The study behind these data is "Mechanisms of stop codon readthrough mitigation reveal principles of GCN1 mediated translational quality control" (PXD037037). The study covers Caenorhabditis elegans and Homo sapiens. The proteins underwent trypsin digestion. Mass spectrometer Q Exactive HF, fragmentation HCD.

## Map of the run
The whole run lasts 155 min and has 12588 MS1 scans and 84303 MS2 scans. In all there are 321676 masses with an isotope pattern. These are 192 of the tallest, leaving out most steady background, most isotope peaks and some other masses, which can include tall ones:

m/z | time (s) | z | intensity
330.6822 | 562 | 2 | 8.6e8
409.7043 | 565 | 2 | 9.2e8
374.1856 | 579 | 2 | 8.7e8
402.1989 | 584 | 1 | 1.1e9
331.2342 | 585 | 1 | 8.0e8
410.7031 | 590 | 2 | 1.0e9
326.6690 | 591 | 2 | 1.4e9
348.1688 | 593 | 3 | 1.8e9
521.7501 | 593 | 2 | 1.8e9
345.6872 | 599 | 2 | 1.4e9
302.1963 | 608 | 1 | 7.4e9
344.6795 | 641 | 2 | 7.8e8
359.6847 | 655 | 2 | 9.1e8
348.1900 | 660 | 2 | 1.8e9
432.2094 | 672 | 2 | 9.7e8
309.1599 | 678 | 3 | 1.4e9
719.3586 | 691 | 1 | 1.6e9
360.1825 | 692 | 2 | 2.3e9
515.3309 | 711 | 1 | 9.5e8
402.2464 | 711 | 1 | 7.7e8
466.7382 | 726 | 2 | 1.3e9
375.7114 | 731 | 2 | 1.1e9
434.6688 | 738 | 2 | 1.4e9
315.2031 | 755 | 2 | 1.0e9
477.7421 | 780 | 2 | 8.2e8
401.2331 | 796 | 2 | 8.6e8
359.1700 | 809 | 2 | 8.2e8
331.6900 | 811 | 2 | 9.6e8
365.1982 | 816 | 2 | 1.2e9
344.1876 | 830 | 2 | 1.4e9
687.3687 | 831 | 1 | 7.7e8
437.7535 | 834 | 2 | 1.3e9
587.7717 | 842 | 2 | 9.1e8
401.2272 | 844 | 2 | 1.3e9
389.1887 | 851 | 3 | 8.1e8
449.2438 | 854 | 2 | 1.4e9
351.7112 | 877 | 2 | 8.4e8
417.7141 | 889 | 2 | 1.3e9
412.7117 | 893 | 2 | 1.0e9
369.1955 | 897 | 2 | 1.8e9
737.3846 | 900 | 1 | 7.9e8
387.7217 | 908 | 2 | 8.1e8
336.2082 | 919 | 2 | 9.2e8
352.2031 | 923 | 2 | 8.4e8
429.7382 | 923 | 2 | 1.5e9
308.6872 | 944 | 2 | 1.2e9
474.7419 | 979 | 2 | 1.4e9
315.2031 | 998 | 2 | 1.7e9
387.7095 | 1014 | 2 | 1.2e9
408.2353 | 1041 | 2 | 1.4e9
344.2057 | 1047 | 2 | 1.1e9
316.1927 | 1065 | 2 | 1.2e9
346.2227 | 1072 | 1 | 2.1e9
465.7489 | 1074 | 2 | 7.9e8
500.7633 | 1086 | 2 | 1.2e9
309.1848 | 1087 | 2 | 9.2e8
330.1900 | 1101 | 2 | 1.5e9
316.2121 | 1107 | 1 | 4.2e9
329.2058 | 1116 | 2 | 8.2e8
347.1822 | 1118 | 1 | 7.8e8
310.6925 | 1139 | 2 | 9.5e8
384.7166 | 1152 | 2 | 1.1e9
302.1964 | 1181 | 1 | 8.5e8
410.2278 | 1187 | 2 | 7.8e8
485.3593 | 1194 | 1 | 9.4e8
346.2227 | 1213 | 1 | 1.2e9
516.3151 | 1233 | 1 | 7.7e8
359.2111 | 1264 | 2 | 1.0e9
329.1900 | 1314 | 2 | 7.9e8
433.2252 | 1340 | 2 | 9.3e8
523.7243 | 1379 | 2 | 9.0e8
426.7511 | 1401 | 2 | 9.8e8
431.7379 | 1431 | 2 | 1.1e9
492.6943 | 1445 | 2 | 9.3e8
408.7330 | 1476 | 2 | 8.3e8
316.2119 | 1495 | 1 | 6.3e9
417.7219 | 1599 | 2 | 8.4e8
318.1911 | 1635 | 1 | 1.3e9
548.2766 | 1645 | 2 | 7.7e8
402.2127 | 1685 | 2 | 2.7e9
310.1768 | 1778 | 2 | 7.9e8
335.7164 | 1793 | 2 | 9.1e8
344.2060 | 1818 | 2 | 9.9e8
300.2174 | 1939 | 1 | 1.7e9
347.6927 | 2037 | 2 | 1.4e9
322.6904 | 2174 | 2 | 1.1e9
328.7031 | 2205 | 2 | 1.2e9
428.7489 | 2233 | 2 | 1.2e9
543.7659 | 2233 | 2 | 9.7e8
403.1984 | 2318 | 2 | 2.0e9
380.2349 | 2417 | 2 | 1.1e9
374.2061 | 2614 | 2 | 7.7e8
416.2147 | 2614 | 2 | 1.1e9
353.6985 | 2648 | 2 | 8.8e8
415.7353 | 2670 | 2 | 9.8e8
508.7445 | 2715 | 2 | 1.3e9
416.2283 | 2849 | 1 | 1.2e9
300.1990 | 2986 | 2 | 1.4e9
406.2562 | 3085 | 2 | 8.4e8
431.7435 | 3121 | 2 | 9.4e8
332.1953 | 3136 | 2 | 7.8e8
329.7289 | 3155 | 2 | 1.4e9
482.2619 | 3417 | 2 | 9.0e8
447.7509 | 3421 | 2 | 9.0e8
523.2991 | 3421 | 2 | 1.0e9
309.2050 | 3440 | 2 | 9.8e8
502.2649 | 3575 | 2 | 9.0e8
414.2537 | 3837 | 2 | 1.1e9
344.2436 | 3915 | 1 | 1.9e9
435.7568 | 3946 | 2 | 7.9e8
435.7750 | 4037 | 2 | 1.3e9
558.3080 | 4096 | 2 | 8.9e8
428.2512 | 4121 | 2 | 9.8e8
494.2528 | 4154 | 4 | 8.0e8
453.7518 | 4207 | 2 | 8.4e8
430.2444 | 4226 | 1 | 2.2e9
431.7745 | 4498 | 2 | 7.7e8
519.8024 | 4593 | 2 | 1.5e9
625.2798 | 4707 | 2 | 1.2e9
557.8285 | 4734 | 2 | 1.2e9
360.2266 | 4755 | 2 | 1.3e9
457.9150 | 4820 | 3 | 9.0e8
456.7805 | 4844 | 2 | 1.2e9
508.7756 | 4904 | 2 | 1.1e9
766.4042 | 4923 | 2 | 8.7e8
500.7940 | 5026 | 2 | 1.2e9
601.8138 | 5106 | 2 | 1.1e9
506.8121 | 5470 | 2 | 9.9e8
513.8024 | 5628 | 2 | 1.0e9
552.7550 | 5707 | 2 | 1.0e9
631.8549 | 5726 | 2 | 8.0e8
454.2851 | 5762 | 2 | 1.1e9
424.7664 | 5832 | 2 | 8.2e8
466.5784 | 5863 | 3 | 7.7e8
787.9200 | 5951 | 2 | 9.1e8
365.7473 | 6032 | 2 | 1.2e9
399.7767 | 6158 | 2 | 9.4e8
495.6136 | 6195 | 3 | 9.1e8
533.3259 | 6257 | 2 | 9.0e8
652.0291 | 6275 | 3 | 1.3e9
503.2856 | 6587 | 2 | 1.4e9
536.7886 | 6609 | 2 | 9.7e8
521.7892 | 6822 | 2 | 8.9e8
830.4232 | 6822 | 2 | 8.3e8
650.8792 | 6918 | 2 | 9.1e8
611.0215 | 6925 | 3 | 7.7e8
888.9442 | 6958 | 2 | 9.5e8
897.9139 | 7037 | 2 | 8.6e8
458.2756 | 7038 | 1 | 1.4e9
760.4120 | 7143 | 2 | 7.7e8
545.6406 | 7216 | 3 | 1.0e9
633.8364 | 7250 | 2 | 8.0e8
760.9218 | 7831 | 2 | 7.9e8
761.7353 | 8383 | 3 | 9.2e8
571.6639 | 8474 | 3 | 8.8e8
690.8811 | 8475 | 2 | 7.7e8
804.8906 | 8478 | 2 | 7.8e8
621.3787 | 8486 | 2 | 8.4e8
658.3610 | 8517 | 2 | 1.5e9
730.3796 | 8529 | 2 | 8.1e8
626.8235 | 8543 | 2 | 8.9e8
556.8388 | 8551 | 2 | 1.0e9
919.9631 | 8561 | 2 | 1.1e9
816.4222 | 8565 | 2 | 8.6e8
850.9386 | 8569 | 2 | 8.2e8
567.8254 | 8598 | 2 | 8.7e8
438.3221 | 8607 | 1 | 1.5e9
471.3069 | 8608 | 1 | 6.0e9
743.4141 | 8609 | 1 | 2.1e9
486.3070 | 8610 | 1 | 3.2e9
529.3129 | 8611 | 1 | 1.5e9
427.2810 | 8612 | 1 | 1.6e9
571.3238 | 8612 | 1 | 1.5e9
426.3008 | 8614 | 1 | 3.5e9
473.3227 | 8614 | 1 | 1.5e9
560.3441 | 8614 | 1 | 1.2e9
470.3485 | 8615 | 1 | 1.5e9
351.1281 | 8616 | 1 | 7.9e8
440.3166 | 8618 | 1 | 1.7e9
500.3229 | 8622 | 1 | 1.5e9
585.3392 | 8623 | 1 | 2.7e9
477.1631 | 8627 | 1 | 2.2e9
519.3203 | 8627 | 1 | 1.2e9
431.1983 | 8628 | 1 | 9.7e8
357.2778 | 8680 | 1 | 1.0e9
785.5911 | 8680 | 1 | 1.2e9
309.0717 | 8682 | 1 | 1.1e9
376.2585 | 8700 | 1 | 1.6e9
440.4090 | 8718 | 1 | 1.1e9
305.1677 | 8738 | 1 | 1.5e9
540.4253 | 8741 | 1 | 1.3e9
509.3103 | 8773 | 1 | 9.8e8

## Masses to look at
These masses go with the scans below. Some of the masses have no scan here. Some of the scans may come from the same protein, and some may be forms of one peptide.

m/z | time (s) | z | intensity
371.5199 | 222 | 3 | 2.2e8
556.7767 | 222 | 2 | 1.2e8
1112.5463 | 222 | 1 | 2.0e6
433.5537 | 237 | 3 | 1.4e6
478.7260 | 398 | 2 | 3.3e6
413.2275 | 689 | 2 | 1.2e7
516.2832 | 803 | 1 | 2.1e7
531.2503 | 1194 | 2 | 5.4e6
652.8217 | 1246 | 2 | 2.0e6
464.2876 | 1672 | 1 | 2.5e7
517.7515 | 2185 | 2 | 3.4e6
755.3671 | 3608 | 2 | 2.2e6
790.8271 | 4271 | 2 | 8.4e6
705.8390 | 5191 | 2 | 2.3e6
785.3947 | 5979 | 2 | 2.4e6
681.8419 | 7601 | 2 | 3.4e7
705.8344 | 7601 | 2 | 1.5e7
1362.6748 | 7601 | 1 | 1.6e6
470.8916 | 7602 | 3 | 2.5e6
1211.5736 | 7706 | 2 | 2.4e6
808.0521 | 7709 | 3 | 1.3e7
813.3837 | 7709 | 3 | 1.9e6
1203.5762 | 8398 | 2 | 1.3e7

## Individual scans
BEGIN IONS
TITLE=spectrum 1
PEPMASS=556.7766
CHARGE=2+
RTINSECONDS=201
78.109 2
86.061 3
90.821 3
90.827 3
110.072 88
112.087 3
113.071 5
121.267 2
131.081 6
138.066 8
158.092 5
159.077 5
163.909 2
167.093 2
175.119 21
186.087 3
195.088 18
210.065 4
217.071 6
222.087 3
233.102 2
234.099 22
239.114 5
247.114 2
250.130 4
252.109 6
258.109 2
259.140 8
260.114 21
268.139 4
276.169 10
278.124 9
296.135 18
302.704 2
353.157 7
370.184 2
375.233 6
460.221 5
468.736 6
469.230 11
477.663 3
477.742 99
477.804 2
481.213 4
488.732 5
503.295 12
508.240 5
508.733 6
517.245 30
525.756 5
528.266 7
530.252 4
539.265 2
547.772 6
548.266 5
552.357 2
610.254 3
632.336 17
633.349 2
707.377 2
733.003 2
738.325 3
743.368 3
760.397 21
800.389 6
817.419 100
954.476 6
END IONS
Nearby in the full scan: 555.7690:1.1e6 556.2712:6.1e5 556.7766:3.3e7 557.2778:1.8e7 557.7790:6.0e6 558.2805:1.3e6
Possible identities:
#1 GTHGQEQVTR: confident
From: Large ribosomal subunit protein eL24 (rpl-24, O01868)
Identified fragments:
110.072,imm. H
112.087,imm. R-NH3
131.081,a2
158.092,y1-NH3
159.077,b2
167.093,int(HG-CO)
175.119,y1
186.087,int(GQ)
195.088,int(HG)
239.114,int(TH)
258.109,int(QE)
259.140,y2-NH3
268.139,a3
276.169,y2
278.124,b3-H2O
296.135,b3
353.157,b4
375.233,y3
468.736,y8-H2O++
469.230,y8-NH3++
477.742,y8++
481.213,b5
503.295,y4
528.266,y9++
547.772,prec-H2O++
548.266,prec-NH3++
610.254,b6
632.336,y5
738.325,b7
743.368,y6-NH3
760.397,y6
800.389,y7-NH3
817.419,y7
954.476,y8

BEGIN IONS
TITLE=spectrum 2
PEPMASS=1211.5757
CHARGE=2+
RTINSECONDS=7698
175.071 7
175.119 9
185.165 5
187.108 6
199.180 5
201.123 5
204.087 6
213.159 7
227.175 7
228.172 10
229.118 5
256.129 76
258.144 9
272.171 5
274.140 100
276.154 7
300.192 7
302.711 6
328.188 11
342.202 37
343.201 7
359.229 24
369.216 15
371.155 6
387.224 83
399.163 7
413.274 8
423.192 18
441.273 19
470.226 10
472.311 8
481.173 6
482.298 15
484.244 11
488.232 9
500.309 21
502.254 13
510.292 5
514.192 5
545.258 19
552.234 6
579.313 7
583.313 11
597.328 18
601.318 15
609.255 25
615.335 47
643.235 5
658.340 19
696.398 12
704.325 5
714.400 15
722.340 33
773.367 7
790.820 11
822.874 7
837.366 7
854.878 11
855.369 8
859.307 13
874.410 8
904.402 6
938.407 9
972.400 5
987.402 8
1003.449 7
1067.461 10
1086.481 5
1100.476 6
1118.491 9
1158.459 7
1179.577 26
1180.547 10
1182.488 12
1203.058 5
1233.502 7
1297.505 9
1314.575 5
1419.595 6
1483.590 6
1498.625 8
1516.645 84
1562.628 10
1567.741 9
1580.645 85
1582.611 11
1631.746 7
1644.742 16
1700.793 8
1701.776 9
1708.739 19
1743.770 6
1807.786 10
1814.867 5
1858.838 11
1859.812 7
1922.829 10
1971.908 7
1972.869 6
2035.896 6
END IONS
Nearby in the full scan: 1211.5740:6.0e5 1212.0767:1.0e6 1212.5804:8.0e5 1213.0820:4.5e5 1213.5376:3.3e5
Possible identities:
#1 SSVILDVKPWDDETDLGEM[Oxidation]EK: confident
From: Probable elongation factor 1-beta/1-delta 2 (eef-1B.2, Q9U2H9) (or a close relative)
Identified fragments:
175.071,b2
185.165,int(VI-CO)
187.108,int(SV)
199.180,int(IL-CO)
201.123,int(LD-CO)
213.159,int(VI)
227.175,int(IL)
228.172,int(VK)
229.118,int(LD)
256.129,b3-H2O
258.144,y2-H2O
274.140,b3
276.154,y2
300.192,int(SVI)
328.188,int(LDV)
342.202,int(ILD)
343.201,int(DVK)
359.229,a4
369.216,b4-H2O
387.224,b4
399.163,int(PWD)
413.274,int(SVIL)
423.192,y3
441.273,int(VILD)
472.311,a5
482.298,b5-H2O
488.232,y4-CH4SO
500.309,b5
514.192,int(PWDD)
545.258,y5-CH4SO
552.234,y4
597.328,b6-H2O
609.255,y5
615.335,b6
643.235,int(PWDDE)
658.340,y6-CH4SO
696.398,b7-H2O
704.325,y6-H2O
714.400,b7
722.340,y6
773.367,y7-CH4SO
790.820,y13++
822.874,y14-CH4SO++
837.366,y7
854.878,y14++
874.410,y8-CH4SO
904.402,y15++
938.407,y8
1067.461,y9
1118.491,y10-CH4SO
1179.577,prec-CH4SO++
1182.488,y10
1203.058,prec-NH3++
1297.505,y11
1419.595,y12-CH4SO
1483.590,y12
1516.645,y13-CH4SO
1562.628,y13-H2O
1580.645,y13
1644.742,y14-CH4SO
1700.793,b15
1708.739,y14
1807.786,y15
1858.838,y16-CH4SO
1922.829,y16
1971.908,y17-CH4SO
2035.896,y17

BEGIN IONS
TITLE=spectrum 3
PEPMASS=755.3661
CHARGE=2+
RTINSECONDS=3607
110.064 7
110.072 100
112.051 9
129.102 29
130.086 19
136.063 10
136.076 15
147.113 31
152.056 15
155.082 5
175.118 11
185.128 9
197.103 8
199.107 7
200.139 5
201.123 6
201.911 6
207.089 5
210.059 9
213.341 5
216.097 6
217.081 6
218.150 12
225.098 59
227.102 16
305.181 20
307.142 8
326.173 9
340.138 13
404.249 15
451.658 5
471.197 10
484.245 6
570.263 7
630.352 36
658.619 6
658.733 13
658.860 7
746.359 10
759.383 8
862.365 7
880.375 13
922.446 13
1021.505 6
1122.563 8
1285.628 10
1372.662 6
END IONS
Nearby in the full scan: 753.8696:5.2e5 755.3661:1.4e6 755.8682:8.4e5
Possible identities:
#1 HSYTVYEPEVSAK: confident
From: EGF-like domain-containing protein (C09F9.2, O62055)
Identified fragments:
110.072,imm. H
129.102,y1-H2O
130.086,y1-NH3
136.076,imm. Y
147.113,y1
197.103,a2
199.107,int(EP-CO)
200.139,y2-H2O
201.123,y2-NH3
207.089,b2-H2O
218.150,y2
225.098,b2
227.102,int(EP)
305.181,y3
326.173,int(PEV)
404.249,y4
471.197,b4-H2O
570.263,b5-H2O
630.352,y6
746.359,prec-H2O++
759.383,y7
862.365,b7-H2O
880.375,b7
922.446,y8
1021.505,y9
1122.563,y10
1285.628,y11
1372.662,y12

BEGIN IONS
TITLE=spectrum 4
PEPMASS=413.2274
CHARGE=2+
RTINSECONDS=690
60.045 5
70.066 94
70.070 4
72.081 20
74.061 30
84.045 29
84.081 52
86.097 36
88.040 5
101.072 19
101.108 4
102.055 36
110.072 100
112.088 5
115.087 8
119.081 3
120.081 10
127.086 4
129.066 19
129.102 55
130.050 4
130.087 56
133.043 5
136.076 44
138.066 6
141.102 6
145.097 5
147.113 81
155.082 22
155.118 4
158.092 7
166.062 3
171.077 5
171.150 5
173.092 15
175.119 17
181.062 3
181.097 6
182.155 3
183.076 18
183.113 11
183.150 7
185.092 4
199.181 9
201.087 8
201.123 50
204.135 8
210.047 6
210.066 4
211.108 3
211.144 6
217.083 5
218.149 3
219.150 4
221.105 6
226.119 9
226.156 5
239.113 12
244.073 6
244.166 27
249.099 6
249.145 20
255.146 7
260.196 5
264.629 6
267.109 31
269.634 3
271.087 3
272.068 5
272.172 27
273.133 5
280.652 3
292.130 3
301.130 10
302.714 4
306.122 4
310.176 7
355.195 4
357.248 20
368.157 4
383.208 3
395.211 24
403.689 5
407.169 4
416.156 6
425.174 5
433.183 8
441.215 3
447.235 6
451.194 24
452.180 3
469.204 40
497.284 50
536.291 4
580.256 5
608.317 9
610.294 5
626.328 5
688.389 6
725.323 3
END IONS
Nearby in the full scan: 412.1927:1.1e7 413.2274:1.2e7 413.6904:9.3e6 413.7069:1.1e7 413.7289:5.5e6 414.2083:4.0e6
Possible identities:
#1 HETTPLK: confident
From: EGF-like domain-containing protein (C09F9.2, O62055)
Identified fragments:
70.066,imm. P
74.061,imm. T
84.045,imm. E-H2O
84.081,imm. K-NH3
86.097,imm. L/I
101.108,imm. K
102.055,imm. E
110.072,imm. H
129.102,y1-H2O
130.087,y1-NH3
147.113,y1
239.113,a2
249.099,b2-H2O
260.196,y2
267.109,b2
357.248,y3
368.157,b3
451.194,b4-H2O
469.204,b4
688.389,y6

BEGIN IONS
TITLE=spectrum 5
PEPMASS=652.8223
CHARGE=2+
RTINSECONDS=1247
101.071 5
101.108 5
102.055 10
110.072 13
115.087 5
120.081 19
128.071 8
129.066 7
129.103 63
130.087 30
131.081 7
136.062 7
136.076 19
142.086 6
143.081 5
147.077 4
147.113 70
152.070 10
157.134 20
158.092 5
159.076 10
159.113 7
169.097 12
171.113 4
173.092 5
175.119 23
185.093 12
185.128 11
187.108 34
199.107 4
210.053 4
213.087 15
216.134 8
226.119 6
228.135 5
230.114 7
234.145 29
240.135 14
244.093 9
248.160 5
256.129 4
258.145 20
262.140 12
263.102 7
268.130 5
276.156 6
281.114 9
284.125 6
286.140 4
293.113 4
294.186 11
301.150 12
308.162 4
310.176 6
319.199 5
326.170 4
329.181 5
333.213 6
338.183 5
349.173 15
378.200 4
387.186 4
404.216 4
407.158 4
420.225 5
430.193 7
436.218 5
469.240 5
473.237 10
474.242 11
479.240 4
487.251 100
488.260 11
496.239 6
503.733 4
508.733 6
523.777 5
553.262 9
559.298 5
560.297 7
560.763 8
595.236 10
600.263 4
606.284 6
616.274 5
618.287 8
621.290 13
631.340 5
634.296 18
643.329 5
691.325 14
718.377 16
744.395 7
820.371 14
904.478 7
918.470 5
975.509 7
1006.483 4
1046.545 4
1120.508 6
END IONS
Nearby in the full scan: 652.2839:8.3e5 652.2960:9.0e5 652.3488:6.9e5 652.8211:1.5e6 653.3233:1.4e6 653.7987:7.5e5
Possible identities:
#1 ALNK[Carboxymethyl]EGGEDVSK: leaning
From: Probable elongation factor 1-beta/1-delta 2 (eef-1B.2, Q9U2H9), if the peptide is right
Identified fragments:
101.108,imm. K
102.055,imm. E
129.103,y1-H2O
130.087,y1-NH3
147.113,y1
157.134,a2
185.128,b2
216.134,y2-H2O
234.145,y2
244.093,int(EGG)
333.213,y3
430.193,int(NK[Carboxymethyl]E)
503.733,y9++
560.763,y10++
634.296,y6
691.325,y7
820.371,y8
1006.483,y9
1120.508,y10

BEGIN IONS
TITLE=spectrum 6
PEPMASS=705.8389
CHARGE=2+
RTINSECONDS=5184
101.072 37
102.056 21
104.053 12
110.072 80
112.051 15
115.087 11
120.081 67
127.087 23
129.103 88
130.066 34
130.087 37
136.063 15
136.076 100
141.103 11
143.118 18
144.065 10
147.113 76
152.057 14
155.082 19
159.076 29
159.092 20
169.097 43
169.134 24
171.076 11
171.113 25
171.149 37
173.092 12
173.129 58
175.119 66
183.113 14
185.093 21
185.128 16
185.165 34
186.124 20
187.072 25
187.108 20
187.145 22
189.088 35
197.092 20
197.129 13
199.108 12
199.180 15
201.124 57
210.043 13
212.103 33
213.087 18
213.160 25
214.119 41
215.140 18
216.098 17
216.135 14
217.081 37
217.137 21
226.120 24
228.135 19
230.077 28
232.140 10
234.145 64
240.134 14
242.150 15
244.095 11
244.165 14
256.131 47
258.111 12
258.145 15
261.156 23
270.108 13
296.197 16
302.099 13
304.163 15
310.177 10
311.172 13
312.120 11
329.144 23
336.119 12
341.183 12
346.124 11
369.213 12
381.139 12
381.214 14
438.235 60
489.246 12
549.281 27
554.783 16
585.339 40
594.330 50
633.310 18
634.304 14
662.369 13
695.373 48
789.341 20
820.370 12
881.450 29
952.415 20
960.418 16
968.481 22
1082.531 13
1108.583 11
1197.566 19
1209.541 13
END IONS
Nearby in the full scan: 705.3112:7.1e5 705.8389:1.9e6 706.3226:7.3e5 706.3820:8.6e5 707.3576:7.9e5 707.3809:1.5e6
Possible identities:
#1 VNDNSWTGVGFSK: confident
From: EGF-like domain-containing protein (C09F9.2, O62055)
Identified fragments:
120.081,imm. F
129.103,y1-H2O
130.087,y1-NH3
147.113,y1
159.092,imm. W
186.124,a2
197.092,b2-NH3
214.119,b2
216.135,y2-H2O
234.145,y2
240.134,int(TGV-H2O)
258.145,int(TGV)
312.120,b3-NH3
329.144,b3
381.214,y3
438.235,y4
594.330,y6
695.373,y7
881.450,y8
968.481,y9
1082.531,y10
1197.566,y11

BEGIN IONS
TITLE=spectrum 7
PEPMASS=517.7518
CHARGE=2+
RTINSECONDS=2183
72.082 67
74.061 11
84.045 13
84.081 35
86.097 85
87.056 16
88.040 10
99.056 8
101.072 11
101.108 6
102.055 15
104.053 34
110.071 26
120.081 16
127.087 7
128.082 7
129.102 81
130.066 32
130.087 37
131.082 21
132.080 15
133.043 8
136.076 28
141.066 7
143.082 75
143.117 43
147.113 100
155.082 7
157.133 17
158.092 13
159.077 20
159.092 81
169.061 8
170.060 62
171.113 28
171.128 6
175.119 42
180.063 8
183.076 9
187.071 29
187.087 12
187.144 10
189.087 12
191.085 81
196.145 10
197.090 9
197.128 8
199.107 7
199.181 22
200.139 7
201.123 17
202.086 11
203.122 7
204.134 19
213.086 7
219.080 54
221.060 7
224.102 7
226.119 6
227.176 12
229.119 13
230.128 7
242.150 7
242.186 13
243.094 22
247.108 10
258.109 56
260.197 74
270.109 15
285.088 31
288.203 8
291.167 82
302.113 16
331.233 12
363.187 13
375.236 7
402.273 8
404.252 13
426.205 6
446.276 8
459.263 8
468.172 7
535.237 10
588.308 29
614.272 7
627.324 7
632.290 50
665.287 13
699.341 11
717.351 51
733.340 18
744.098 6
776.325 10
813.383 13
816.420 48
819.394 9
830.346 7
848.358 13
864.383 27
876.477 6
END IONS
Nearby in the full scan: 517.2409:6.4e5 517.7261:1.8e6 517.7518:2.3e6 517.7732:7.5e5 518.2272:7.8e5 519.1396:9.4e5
Possible identities:
#1 SMVEENAVR: confident
From: EGF-like domain-containing protein (C09F9.2, O62055)
Identified fragments:
72.082,imm. V
84.045,imm. E-H2O
87.056,imm. N
102.055,imm. E
104.053,imm. M
158.092,y1-NH3
175.119,y1
191.085,a2
219.080,b2
459.263,y4
588.308,y5
699.341,y6-H2O
717.351,y6
816.420,y7
Another precursor seems to contribute: WDTPGDSEK/2 at m/z 517.73, with y1 147.113, b2 302.113, y3 363.187, y5 535.237, y6 632.290, y7 733.340, y8 848.358

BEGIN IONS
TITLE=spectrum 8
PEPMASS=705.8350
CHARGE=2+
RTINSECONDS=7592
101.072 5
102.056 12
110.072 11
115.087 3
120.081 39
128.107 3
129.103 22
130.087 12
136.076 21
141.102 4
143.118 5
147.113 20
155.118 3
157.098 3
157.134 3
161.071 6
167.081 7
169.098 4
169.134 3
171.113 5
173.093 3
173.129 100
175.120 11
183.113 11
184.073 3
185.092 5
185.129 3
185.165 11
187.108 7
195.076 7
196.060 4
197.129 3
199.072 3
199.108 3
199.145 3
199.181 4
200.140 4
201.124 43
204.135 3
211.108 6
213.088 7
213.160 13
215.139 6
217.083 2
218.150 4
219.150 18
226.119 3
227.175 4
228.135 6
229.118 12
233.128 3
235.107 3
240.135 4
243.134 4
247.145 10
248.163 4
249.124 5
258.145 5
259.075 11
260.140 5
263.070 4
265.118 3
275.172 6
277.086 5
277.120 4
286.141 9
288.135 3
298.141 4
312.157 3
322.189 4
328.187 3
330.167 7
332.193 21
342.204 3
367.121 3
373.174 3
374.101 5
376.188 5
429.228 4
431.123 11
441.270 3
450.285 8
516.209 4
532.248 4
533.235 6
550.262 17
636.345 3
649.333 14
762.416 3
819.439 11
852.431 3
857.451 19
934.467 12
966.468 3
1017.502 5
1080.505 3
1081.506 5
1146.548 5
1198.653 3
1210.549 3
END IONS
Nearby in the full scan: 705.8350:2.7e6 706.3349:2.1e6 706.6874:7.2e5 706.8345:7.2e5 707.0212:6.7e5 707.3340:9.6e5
Possible identities:
#1 SIEM[Oxidation]DGLVW[Dioxidation]GGAK: fairly confident
From: Probable elongation factor 1-beta/1-delta 2 (eef-1B.2, Q9U2H9) (or a close relative)
Identified fragments:
102.056,imm. E
129.103,y1-H2O
130.087,y1-NH3
147.113,y1
173.129,a2
183.113,b2-H2O
200.140,y2-H2O
201.124,b2
218.150,y2
258.145,y3-NH3
275.172,y3
286.141,int(DGL)
312.157,b3-H2O
330.167,b3
332.193,y4
532.248,y10-H2O++
533.235,y5-NH3
550.262,y5
649.333,y6
762.416,y7
819.439,y8
934.467,y9
1017.502,y10-CH4SO
1081.506,y10
1146.548,y11-CH4SO
1210.549,y11

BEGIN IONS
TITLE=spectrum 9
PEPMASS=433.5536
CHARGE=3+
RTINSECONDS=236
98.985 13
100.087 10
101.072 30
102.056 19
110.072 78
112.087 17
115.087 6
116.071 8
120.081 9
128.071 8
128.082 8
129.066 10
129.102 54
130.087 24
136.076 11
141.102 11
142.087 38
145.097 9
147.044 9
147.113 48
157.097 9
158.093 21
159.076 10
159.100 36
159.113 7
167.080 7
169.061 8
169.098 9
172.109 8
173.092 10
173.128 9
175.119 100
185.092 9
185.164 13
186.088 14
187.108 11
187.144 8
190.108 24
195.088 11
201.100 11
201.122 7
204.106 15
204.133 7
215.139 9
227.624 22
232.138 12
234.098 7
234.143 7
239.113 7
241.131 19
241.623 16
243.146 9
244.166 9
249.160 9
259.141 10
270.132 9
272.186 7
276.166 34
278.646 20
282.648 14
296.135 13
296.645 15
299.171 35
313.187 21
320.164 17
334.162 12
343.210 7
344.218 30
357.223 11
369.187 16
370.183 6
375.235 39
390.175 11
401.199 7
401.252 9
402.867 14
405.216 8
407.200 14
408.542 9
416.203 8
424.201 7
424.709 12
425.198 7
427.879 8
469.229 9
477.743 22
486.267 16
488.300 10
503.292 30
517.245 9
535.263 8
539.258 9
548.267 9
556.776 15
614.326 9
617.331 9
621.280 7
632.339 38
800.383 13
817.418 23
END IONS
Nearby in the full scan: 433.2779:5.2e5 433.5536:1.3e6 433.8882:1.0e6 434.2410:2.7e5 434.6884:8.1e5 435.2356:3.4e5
Against scan 1, the neutral mass is about 186.10 Da heavier. Shared peaks include scan 1's y1, y2, y3, y4, y5, y7 and y8++. Moved by the same mass: that scan's b4 to 539.258 (b5 here).
Possible identities:
#1 K[Carboxymethyl]GTHGQEQVTR: leaning
From: Large ribosomal subunit protein eL24 (rpl-24, O01868), if the peptide is right
Identified fragments:
101.072,imm. Q
102.056,imm. E
110.072,imm. H
112.087,imm. R-NH3
158.093,y1-NH3
159.113,a1
173.092,b3++
175.119,y1
241.623,b4++
243.146,y4-H2O++
259.141,y2-NH3
270.132,b5++
276.166,y2
296.135,int(GTH)
334.162,b6++
357.223,y3-H2O
375.235,y3
390.175,b7-NH3++
427.879,prec-NH3+++
469.229,y8-NH3++
477.743,y8++
486.267,y4-NH3
503.292,y4
539.258,b5
548.267,y10-NH3++
556.776,y10++
614.326,y5-H2O
632.339,y5
800.383,y7-NH3
817.418,y7

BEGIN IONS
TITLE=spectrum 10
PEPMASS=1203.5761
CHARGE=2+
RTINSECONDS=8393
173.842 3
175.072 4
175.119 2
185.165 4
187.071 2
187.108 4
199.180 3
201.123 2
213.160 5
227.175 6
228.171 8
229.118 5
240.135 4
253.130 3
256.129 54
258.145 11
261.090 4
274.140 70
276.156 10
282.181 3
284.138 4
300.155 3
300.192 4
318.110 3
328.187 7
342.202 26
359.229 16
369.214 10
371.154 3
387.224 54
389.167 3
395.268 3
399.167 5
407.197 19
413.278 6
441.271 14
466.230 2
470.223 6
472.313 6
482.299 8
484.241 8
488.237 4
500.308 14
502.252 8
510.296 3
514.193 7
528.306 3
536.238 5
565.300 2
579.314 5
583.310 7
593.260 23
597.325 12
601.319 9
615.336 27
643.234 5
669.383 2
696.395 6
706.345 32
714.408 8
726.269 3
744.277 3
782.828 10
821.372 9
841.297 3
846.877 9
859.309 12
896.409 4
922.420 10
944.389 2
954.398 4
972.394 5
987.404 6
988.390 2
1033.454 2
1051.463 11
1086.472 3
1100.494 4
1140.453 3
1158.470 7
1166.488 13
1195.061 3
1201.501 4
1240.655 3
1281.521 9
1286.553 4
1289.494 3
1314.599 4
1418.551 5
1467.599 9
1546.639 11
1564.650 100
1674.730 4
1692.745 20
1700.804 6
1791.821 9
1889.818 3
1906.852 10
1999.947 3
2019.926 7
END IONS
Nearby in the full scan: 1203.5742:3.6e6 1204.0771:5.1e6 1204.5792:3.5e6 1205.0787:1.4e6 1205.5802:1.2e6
Against scan 2, the neutral mass is about 16.00 Da lighter. The peaks in common include that scan's b2, b3, b4, b5, b6, b7, b15 and y2. Shifted by that mass: scan 2's y3 to 407.197, y4 to 536.238, y5 to 593.260, y6 to 706.345, y7 to 821.372.
Possible identities:
#1 SSVILDVKPWDDETDLGEMEK: confident
From: Probable elongation factor 1-beta/1-delta 2 (eef-1B.2, Q9U2H9) (or a close relative)
Identified fragments:
175.072,b2
185.165,int(VI-CO)
187.071,int(GE)
187.108,int(SV)
199.180,int(IL-CO)
201.123,int(LD-CO)
213.160,int(VI)
227.175,int(IL)
228.171,int(VK)
229.118,int(LD)
256.129,b3-H2O
258.145,y2-H2O
261.090,int(EM)
274.140,b3
276.156,y2
282.181,int(SVI-H2O)
284.138,int(PW)
300.155,int(LGE)
300.192,int(SVI)
318.110,int(GEM)
328.187,int(LDV)
342.202,int(ILD)
359.229,a4
369.214,b4-H2O
387.224,b4
399.167,int(PWD)
407.197,y3
413.278,int(SVIL)
441.271,int(VILD)
472.313,a5
482.299,b5-H2O
500.308,b5
514.193,int(PWDD)
536.238,y4
593.260,y5
597.325,b6-H2O
615.336,b6
643.234,int(PWDDE)
696.395,b7-H2O
706.345,y6
714.408,b7
782.828,y13++
821.372,y7
846.877,y14++
896.409,y15++
922.420,y8
1033.454,y9-H2O
1051.463,y9
1166.488,y10
1195.061,prec-NH3++
1240.655,b11
1281.521,y11
1467.599,y12
1546.639,y13-H2O
1564.650,y13
1674.730,y14-H2O
1692.745,y14
1700.804,b15
1791.821,y15
1889.818,y16-NH3
1906.852,y16
1999.947,b18
2019.926,y17

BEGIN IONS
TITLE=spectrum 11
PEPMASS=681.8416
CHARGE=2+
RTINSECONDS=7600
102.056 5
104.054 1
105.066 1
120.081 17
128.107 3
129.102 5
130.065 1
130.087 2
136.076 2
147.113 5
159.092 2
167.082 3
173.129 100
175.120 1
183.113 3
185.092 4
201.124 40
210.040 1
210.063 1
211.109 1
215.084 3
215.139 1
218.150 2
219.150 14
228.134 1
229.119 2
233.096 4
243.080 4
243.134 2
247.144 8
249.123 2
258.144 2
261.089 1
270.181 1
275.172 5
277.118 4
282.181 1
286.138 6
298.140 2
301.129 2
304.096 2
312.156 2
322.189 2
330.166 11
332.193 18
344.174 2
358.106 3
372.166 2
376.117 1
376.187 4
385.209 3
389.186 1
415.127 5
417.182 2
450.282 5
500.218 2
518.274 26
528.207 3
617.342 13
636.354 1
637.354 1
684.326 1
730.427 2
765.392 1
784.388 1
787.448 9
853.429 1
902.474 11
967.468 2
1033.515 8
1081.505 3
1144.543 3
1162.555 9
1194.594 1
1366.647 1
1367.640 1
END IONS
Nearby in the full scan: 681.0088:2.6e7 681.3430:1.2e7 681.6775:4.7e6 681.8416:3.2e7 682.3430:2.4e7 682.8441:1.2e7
Against scan 8, this peptide measures about 47.99 Da lighter. The peaks in common include that scan's b2, b3, y1, y2, y3 and y4. Moved by the same mass: scan 8's y10 to 1033.515, y11 to 1162.555.
Possible identities:
#1 SIEMDGLVWGGAK: confident
From: Probable elongation factor 1-beta/1-delta 2 (eef-1B.2, Q9U2H9) (or a close relative)
Identified fragments:
102.056,imm. E
104.054,imm. M
129.102,y1-H2O
130.087,y1-NH3
147.113,y1
159.092,imm. W
173.129,a2
183.113,b2-H2O
201.124,b2
215.139,int(IE-CO)
218.150,y2
233.096,int(EM-CO)
243.080,int(EM-H2O)
243.134,int(IE)
258.144,y3-NH3
261.089,int(EM)
270.181,int(GLV)
275.172,y3
286.138,int(DGL)
301.129,int(WGG)
304.096,int(MDG)
312.156,b3-H2O
330.166,b3
332.193,y4
358.106,int(EMD-H2O)
372.166,int(WGGA)
376.117,int(EMD)
385.209,int(DGLV)
417.182,int(MDGL)
518.274,y5
617.342,y6
730.427,y7
787.448,y8
902.474,y9
1033.515,y10
1144.543,y11-H2O
1162.555,y11

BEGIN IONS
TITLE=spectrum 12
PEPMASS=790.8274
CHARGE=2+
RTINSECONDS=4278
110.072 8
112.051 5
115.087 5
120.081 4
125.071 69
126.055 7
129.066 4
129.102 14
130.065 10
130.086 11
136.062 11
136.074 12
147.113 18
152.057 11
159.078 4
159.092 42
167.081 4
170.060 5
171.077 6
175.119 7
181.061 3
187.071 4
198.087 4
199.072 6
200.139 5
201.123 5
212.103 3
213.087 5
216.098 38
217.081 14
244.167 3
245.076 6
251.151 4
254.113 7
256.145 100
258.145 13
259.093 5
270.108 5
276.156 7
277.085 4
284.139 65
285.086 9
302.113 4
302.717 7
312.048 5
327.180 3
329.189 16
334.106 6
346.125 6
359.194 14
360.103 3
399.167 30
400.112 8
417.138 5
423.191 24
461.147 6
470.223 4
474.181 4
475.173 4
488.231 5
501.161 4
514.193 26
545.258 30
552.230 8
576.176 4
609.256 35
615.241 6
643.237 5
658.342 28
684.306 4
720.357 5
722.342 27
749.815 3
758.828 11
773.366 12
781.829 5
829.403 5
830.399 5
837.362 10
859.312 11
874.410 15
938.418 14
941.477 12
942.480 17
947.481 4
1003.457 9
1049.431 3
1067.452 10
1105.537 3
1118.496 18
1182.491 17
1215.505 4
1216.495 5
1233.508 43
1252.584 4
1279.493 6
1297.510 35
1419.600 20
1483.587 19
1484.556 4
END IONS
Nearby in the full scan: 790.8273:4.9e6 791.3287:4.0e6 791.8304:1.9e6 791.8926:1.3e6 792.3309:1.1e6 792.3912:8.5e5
Relative to scan 2, the neutral mass is about 841.50 Da lighter. The peaks in common include scan 2's y5, y6, y7, y8, y9, y10, y11 and y12. Shifted by that mass: that scan's b15 to 859.312 (b7 here).
Possible identities:
#1 PWDDETDLGEM[Oxidation]EK: confident
From: Probable elongation factor 1-beta/1-delta 2 (eef-1B.2, Q9U2H9) (or a close relative)
Identified fragments:
129.102,y1-H2O
130.086,y1-NH3
147.113,y1
159.078,int(GE-CO)
159.092,imm. W
187.071,int(GE)
199.072,int(TD-H2O)
217.081,int(TD)
245.076,int(DE)
256.145,a2
258.145,y2-H2O
276.156,y2
277.085,int(EM[Oxidation])
284.139,b2
302.113,int(WD)
334.106,int(GEM[Oxidation])
346.125,int(DET)
359.194,y3-CH4SO
360.103,int(DDE)
399.167,b3
417.138,int(WDD)
423.191,y3
514.193,b4
545.258,y5-CH4SO
552.230,y4
609.256,y5
615.241,a5
643.237,b5
658.342,y6-CH4SO
722.342,y6
758.828,prec-CH4SO++
773.366,y7-CH4SO
781.829,prec-H2O++
837.362,y7
859.312,b7
874.410,y8-CH4SO
938.418,y8
1003.457,y9-CH4SO
1067.452,y9
1182.491,y10
1233.508,y11-CH4SO
1279.493,y11-H2O
1297.510,y11
1419.600,y12-CH4SO
1483.587,y12

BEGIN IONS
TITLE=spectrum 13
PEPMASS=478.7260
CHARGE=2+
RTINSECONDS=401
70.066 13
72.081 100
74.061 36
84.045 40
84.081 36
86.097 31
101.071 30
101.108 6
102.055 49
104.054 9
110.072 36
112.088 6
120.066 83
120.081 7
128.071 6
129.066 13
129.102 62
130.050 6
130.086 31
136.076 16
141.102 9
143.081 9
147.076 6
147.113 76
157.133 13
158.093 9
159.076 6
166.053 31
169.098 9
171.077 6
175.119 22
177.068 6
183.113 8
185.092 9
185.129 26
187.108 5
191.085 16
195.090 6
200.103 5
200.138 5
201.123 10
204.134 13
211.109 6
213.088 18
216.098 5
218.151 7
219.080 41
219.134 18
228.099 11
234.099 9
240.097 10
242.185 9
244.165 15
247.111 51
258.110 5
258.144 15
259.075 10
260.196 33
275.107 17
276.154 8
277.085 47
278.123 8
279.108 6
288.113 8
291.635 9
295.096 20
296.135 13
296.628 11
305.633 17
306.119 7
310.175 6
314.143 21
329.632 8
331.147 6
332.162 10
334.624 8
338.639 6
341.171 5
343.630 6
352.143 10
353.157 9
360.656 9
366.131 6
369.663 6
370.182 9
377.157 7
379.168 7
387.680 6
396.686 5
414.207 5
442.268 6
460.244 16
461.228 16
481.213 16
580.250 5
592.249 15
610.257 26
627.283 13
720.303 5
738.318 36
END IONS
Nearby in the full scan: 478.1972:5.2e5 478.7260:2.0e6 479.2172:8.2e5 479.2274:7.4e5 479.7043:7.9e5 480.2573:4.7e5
Relative to scan 1, this peptide measures about 156.10 Da lighter. The peaks in common include scan 1's b2, b3, b4, b5, b6 and b7. Moved by the same mass: that scan's y2 to 120.066 (y1 here), y3 to 219.134 (y2 here).
Possible identities:
#1 GTHGQEQVT: confident
From: Large ribosomal subunit protein eL24 (rpl-24, O01868)
Identified fragments:
72.081,imm. V
74.061,imm. T
84.045,imm. E-H2O
101.071,imm. Q
102.055,y1-H2O
110.072,imm. H
120.066,y1
159.076,b2
201.123,y2-H2O
219.134,y2
278.123,b3-H2O
296.135,b3
296.628,b6-H2O++
305.633,b6++
353.157,b4
360.656,b7-H2O++
369.663,b7++
481.213,b5
592.249,b6-H2O
610.257,b6
720.303,b7-H2O
738.318,b7

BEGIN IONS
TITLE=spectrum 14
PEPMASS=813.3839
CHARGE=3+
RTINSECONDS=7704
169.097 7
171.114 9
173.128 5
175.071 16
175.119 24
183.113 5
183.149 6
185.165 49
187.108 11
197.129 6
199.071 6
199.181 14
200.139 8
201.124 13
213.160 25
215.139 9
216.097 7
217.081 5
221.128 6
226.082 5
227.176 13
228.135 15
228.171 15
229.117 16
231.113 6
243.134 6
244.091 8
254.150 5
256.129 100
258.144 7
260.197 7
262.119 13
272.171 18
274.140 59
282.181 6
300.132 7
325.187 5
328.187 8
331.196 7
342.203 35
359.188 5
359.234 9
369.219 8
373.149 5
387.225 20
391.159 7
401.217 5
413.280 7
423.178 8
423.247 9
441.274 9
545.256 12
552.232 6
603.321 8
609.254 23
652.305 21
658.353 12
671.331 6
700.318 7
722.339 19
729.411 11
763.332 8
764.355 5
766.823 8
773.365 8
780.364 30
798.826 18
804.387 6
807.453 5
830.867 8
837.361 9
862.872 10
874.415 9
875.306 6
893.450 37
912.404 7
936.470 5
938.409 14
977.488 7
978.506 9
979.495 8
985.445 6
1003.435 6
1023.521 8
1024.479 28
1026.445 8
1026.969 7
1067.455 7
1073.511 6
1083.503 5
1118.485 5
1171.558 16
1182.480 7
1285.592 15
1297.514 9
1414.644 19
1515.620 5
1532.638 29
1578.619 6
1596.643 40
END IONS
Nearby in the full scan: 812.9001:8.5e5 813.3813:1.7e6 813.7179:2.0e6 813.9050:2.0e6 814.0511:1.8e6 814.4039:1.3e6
Relative to scan 2, this peptide measures about 15.99 Da heavier. Shared peaks include that scan's y4, y5, y6, y7, y8, y9, y10 and y11. Shifted by that mass, divided by the ion's charge: that scan's y13 to 1596.643, y13++ to 798.826, y14++ to 862.872, y15++ to 912.404.
Possible identities:
#1 SSVILDVKPW[Oxidation]DDETDLGEM[Oxidation]EK: tentative
#2 SSVILDVKP[Oxidation]WDDETDLGEM[Oxidation]EK: doubtful
From: Probable elongation factor 1-beta/1-delta 2 (eef-1B.2, Q9U2H9) (or a close relative), if the peptide is right
Identified fragments for the first candidate:
175.071,b2
256.129,b3-H2O
258.144,y2-H2O
274.140,b3
328.187,int(LDV)
342.203,int(ILD)
369.219,b4-H2O
387.225,b4
441.274,int(VILD)
545.256,y5-CH4SO
552.232,y4
609.254,y5
722.339,y6
766.823,y13-CH4SO++
773.365,y7-CH4SO
798.826,y13++
830.867,y14-CH4SO++
837.361,y7
862.872,y14++
874.415,y8-CH4SO
912.404,y15++
938.409,y8
1026.445,y17++
1067.455,y9
1118.485,y10-CH4SO
1182.480,y10
1297.514,y11
1532.638,y13-CH4SO
1578.619,y13-H2O
1596.643,y13

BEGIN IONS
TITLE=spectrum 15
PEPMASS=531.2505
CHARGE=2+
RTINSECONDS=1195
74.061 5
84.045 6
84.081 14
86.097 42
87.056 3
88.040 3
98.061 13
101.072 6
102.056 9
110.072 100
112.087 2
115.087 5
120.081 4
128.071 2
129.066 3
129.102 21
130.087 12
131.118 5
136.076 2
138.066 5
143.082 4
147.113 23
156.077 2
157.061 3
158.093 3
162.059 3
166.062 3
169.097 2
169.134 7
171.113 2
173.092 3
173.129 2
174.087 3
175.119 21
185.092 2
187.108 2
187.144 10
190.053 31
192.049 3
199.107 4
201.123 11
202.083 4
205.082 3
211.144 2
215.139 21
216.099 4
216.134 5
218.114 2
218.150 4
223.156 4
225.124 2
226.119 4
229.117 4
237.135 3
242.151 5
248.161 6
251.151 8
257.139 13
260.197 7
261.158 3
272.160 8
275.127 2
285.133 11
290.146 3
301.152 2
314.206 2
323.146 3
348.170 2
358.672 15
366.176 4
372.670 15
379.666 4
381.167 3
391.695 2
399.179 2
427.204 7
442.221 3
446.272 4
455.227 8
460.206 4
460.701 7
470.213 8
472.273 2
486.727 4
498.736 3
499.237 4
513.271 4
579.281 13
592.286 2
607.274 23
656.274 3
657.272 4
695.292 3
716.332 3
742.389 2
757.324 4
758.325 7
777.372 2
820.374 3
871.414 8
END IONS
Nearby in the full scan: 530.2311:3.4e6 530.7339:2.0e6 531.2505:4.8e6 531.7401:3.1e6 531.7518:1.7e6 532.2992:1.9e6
Possible identities:
#1 HFNAHHLDA: leaning
From: Probable elongation factor 1-beta/1-delta 2 (eef-1B.2, Q9U2H9), if the peptide is right
Identified fragments:
86.097,imm. L/I
87.056,imm. N
88.040,imm. D
110.072,imm. H
120.081,imm. F
205.082,y2
257.139,a2
285.133,b2
323.146,int(NAH)
366.176,int(HLD)
372.670,b6++
381.167,b3-H2O
399.179,b3
442.221,a4
455.227,y4
460.206,int(NAHH)
470.213,b4
486.727,b8++
579.281,a5
592.286,y5
607.274,b5
777.372,y7

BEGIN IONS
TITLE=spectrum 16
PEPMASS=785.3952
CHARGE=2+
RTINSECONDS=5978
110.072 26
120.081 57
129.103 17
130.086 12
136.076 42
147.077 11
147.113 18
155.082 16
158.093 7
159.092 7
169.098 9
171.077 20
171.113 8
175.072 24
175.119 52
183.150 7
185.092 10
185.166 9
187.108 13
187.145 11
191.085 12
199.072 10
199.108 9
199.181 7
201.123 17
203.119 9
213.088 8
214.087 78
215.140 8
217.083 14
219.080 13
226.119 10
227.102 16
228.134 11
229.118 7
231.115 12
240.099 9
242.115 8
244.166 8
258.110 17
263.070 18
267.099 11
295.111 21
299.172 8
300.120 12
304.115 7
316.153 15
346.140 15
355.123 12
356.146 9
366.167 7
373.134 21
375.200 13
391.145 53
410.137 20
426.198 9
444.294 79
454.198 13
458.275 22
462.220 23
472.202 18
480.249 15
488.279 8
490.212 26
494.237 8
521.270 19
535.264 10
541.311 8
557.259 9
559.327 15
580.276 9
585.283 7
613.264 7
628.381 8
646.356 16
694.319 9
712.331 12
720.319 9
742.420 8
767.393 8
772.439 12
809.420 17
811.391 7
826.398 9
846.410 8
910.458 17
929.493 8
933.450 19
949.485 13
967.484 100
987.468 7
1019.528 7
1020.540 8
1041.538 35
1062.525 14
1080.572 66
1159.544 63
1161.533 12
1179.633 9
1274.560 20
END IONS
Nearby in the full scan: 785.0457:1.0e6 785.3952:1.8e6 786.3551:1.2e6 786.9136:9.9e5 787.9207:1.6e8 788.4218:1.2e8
Possible identities:
#1 SSTDVIGTYSN[Deamidated]GVLR: confident
From: EGF-like domain-containing protein (C09F9.2, O62055)
Identified fragments:
136.076,imm. Y
147.077,a2
158.093,y1-NH3
175.072,b2
175.119,y1
258.110,b3-H2O
304.115,int(STD)
316.153,int(TDV)
373.134,b4-H2O
391.145,b4
444.294,y4
462.220,a5
472.202,b5-H2O
490.212,b5
559.327,y5
585.283,b6-H2O
646.356,y6
809.420,y7
910.458,y8
949.485,y9-H2O
967.484,y9
1080.572,y10
1179.633,y11

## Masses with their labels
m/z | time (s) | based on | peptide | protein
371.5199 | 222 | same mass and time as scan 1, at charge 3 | GTHGQEQVTR | rpl-24
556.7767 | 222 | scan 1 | GTHGQEQVTR | rpl-24
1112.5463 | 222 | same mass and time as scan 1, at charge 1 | GTHGQEQVTR | rpl-24
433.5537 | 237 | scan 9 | K[Carboxymethyl]GTHGQEQVTR (uncertain) | rpl-24, if the peptide is right
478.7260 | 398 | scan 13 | GTHGQEQVT | rpl-24
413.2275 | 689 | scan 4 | HETTPLK | C09F9.2
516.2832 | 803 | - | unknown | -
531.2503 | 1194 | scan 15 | HFNAHHLDA (uncertain) | eef-1B.2, if the peptide is right
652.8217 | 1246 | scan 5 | ALNK[Carboxymethyl]EGGEDVSK (uncertain) | eef-1B.2, if the peptide is right
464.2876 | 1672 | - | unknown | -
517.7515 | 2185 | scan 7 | SMVEENAVR | C09F9.2
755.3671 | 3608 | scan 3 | HSYTVYEPEVSAK | C09F9.2
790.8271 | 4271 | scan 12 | PWDDETDLGEM[Oxidation]EK | eef-1B.2 (or a close relative)
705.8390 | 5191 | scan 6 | VNDNSWTGVGFSK | C09F9.2
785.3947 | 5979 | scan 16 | SSTDVIGTYSN[Deamidated]GVLR | C09F9.2
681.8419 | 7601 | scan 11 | SIEMDGLVWGGAK | eef-1B.2 (or a close relative)
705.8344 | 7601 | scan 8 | SIEM[Oxidation]DGLVW[Dioxidation]GGAK | eef-1B.2 (or a close relative)
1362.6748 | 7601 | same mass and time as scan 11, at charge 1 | SIEMDGLVWGGAK | eef-1B.2 (or a close relative)
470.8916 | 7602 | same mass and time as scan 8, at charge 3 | SIEM[Oxidation]DGLVW[Dioxidation]GGAK | eef-1B.2 (or a close relative)
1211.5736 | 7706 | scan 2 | SSVILDVKPWDDETDLGEM[Oxidation]EK | eef-1B.2 (or a close relative)
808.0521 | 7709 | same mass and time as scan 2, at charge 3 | SSVILDVKPWDDETDLGEM[Oxidation]EK | eef-1B.2 (or a close relative)
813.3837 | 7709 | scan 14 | SSVILDVKPW[Oxidation]DDETDLGEM[Oxidation]EK (uncertain) | eef-1B.2 (or a close relative), if the peptide is right
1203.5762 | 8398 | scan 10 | SSVILDVKPWDDETDLGEMEK | eef-1B.2 (or a close relative)

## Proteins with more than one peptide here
- Scans 1 and 13: 2 peptides of Large ribosomal subunit protein eL24 (rpl-24, O01868). These scans cover residues 62-71 of its 159 residues. Scan 9 may belong here too.
- Scans 2, 8, 10, 11 and 12: 3 peptides of Probable elongation factor 1-beta/1-delta 2 (eef-1B.2, Q9U2H9). These scans cover residues 177-197 and 201-213 of its 263 residues. Each could also come from a close relative. Scans 5, 14 and 15 may belong here too.
- Scans 3, 4, 6, 7 and 16: 5 peptides of EGF-like domain-containing protein (C09F9.2, O62055). These scans cover residues 616-628, 670-684, 1255-1261, 1330-1342 and 1423-1431 of its 1642 residues.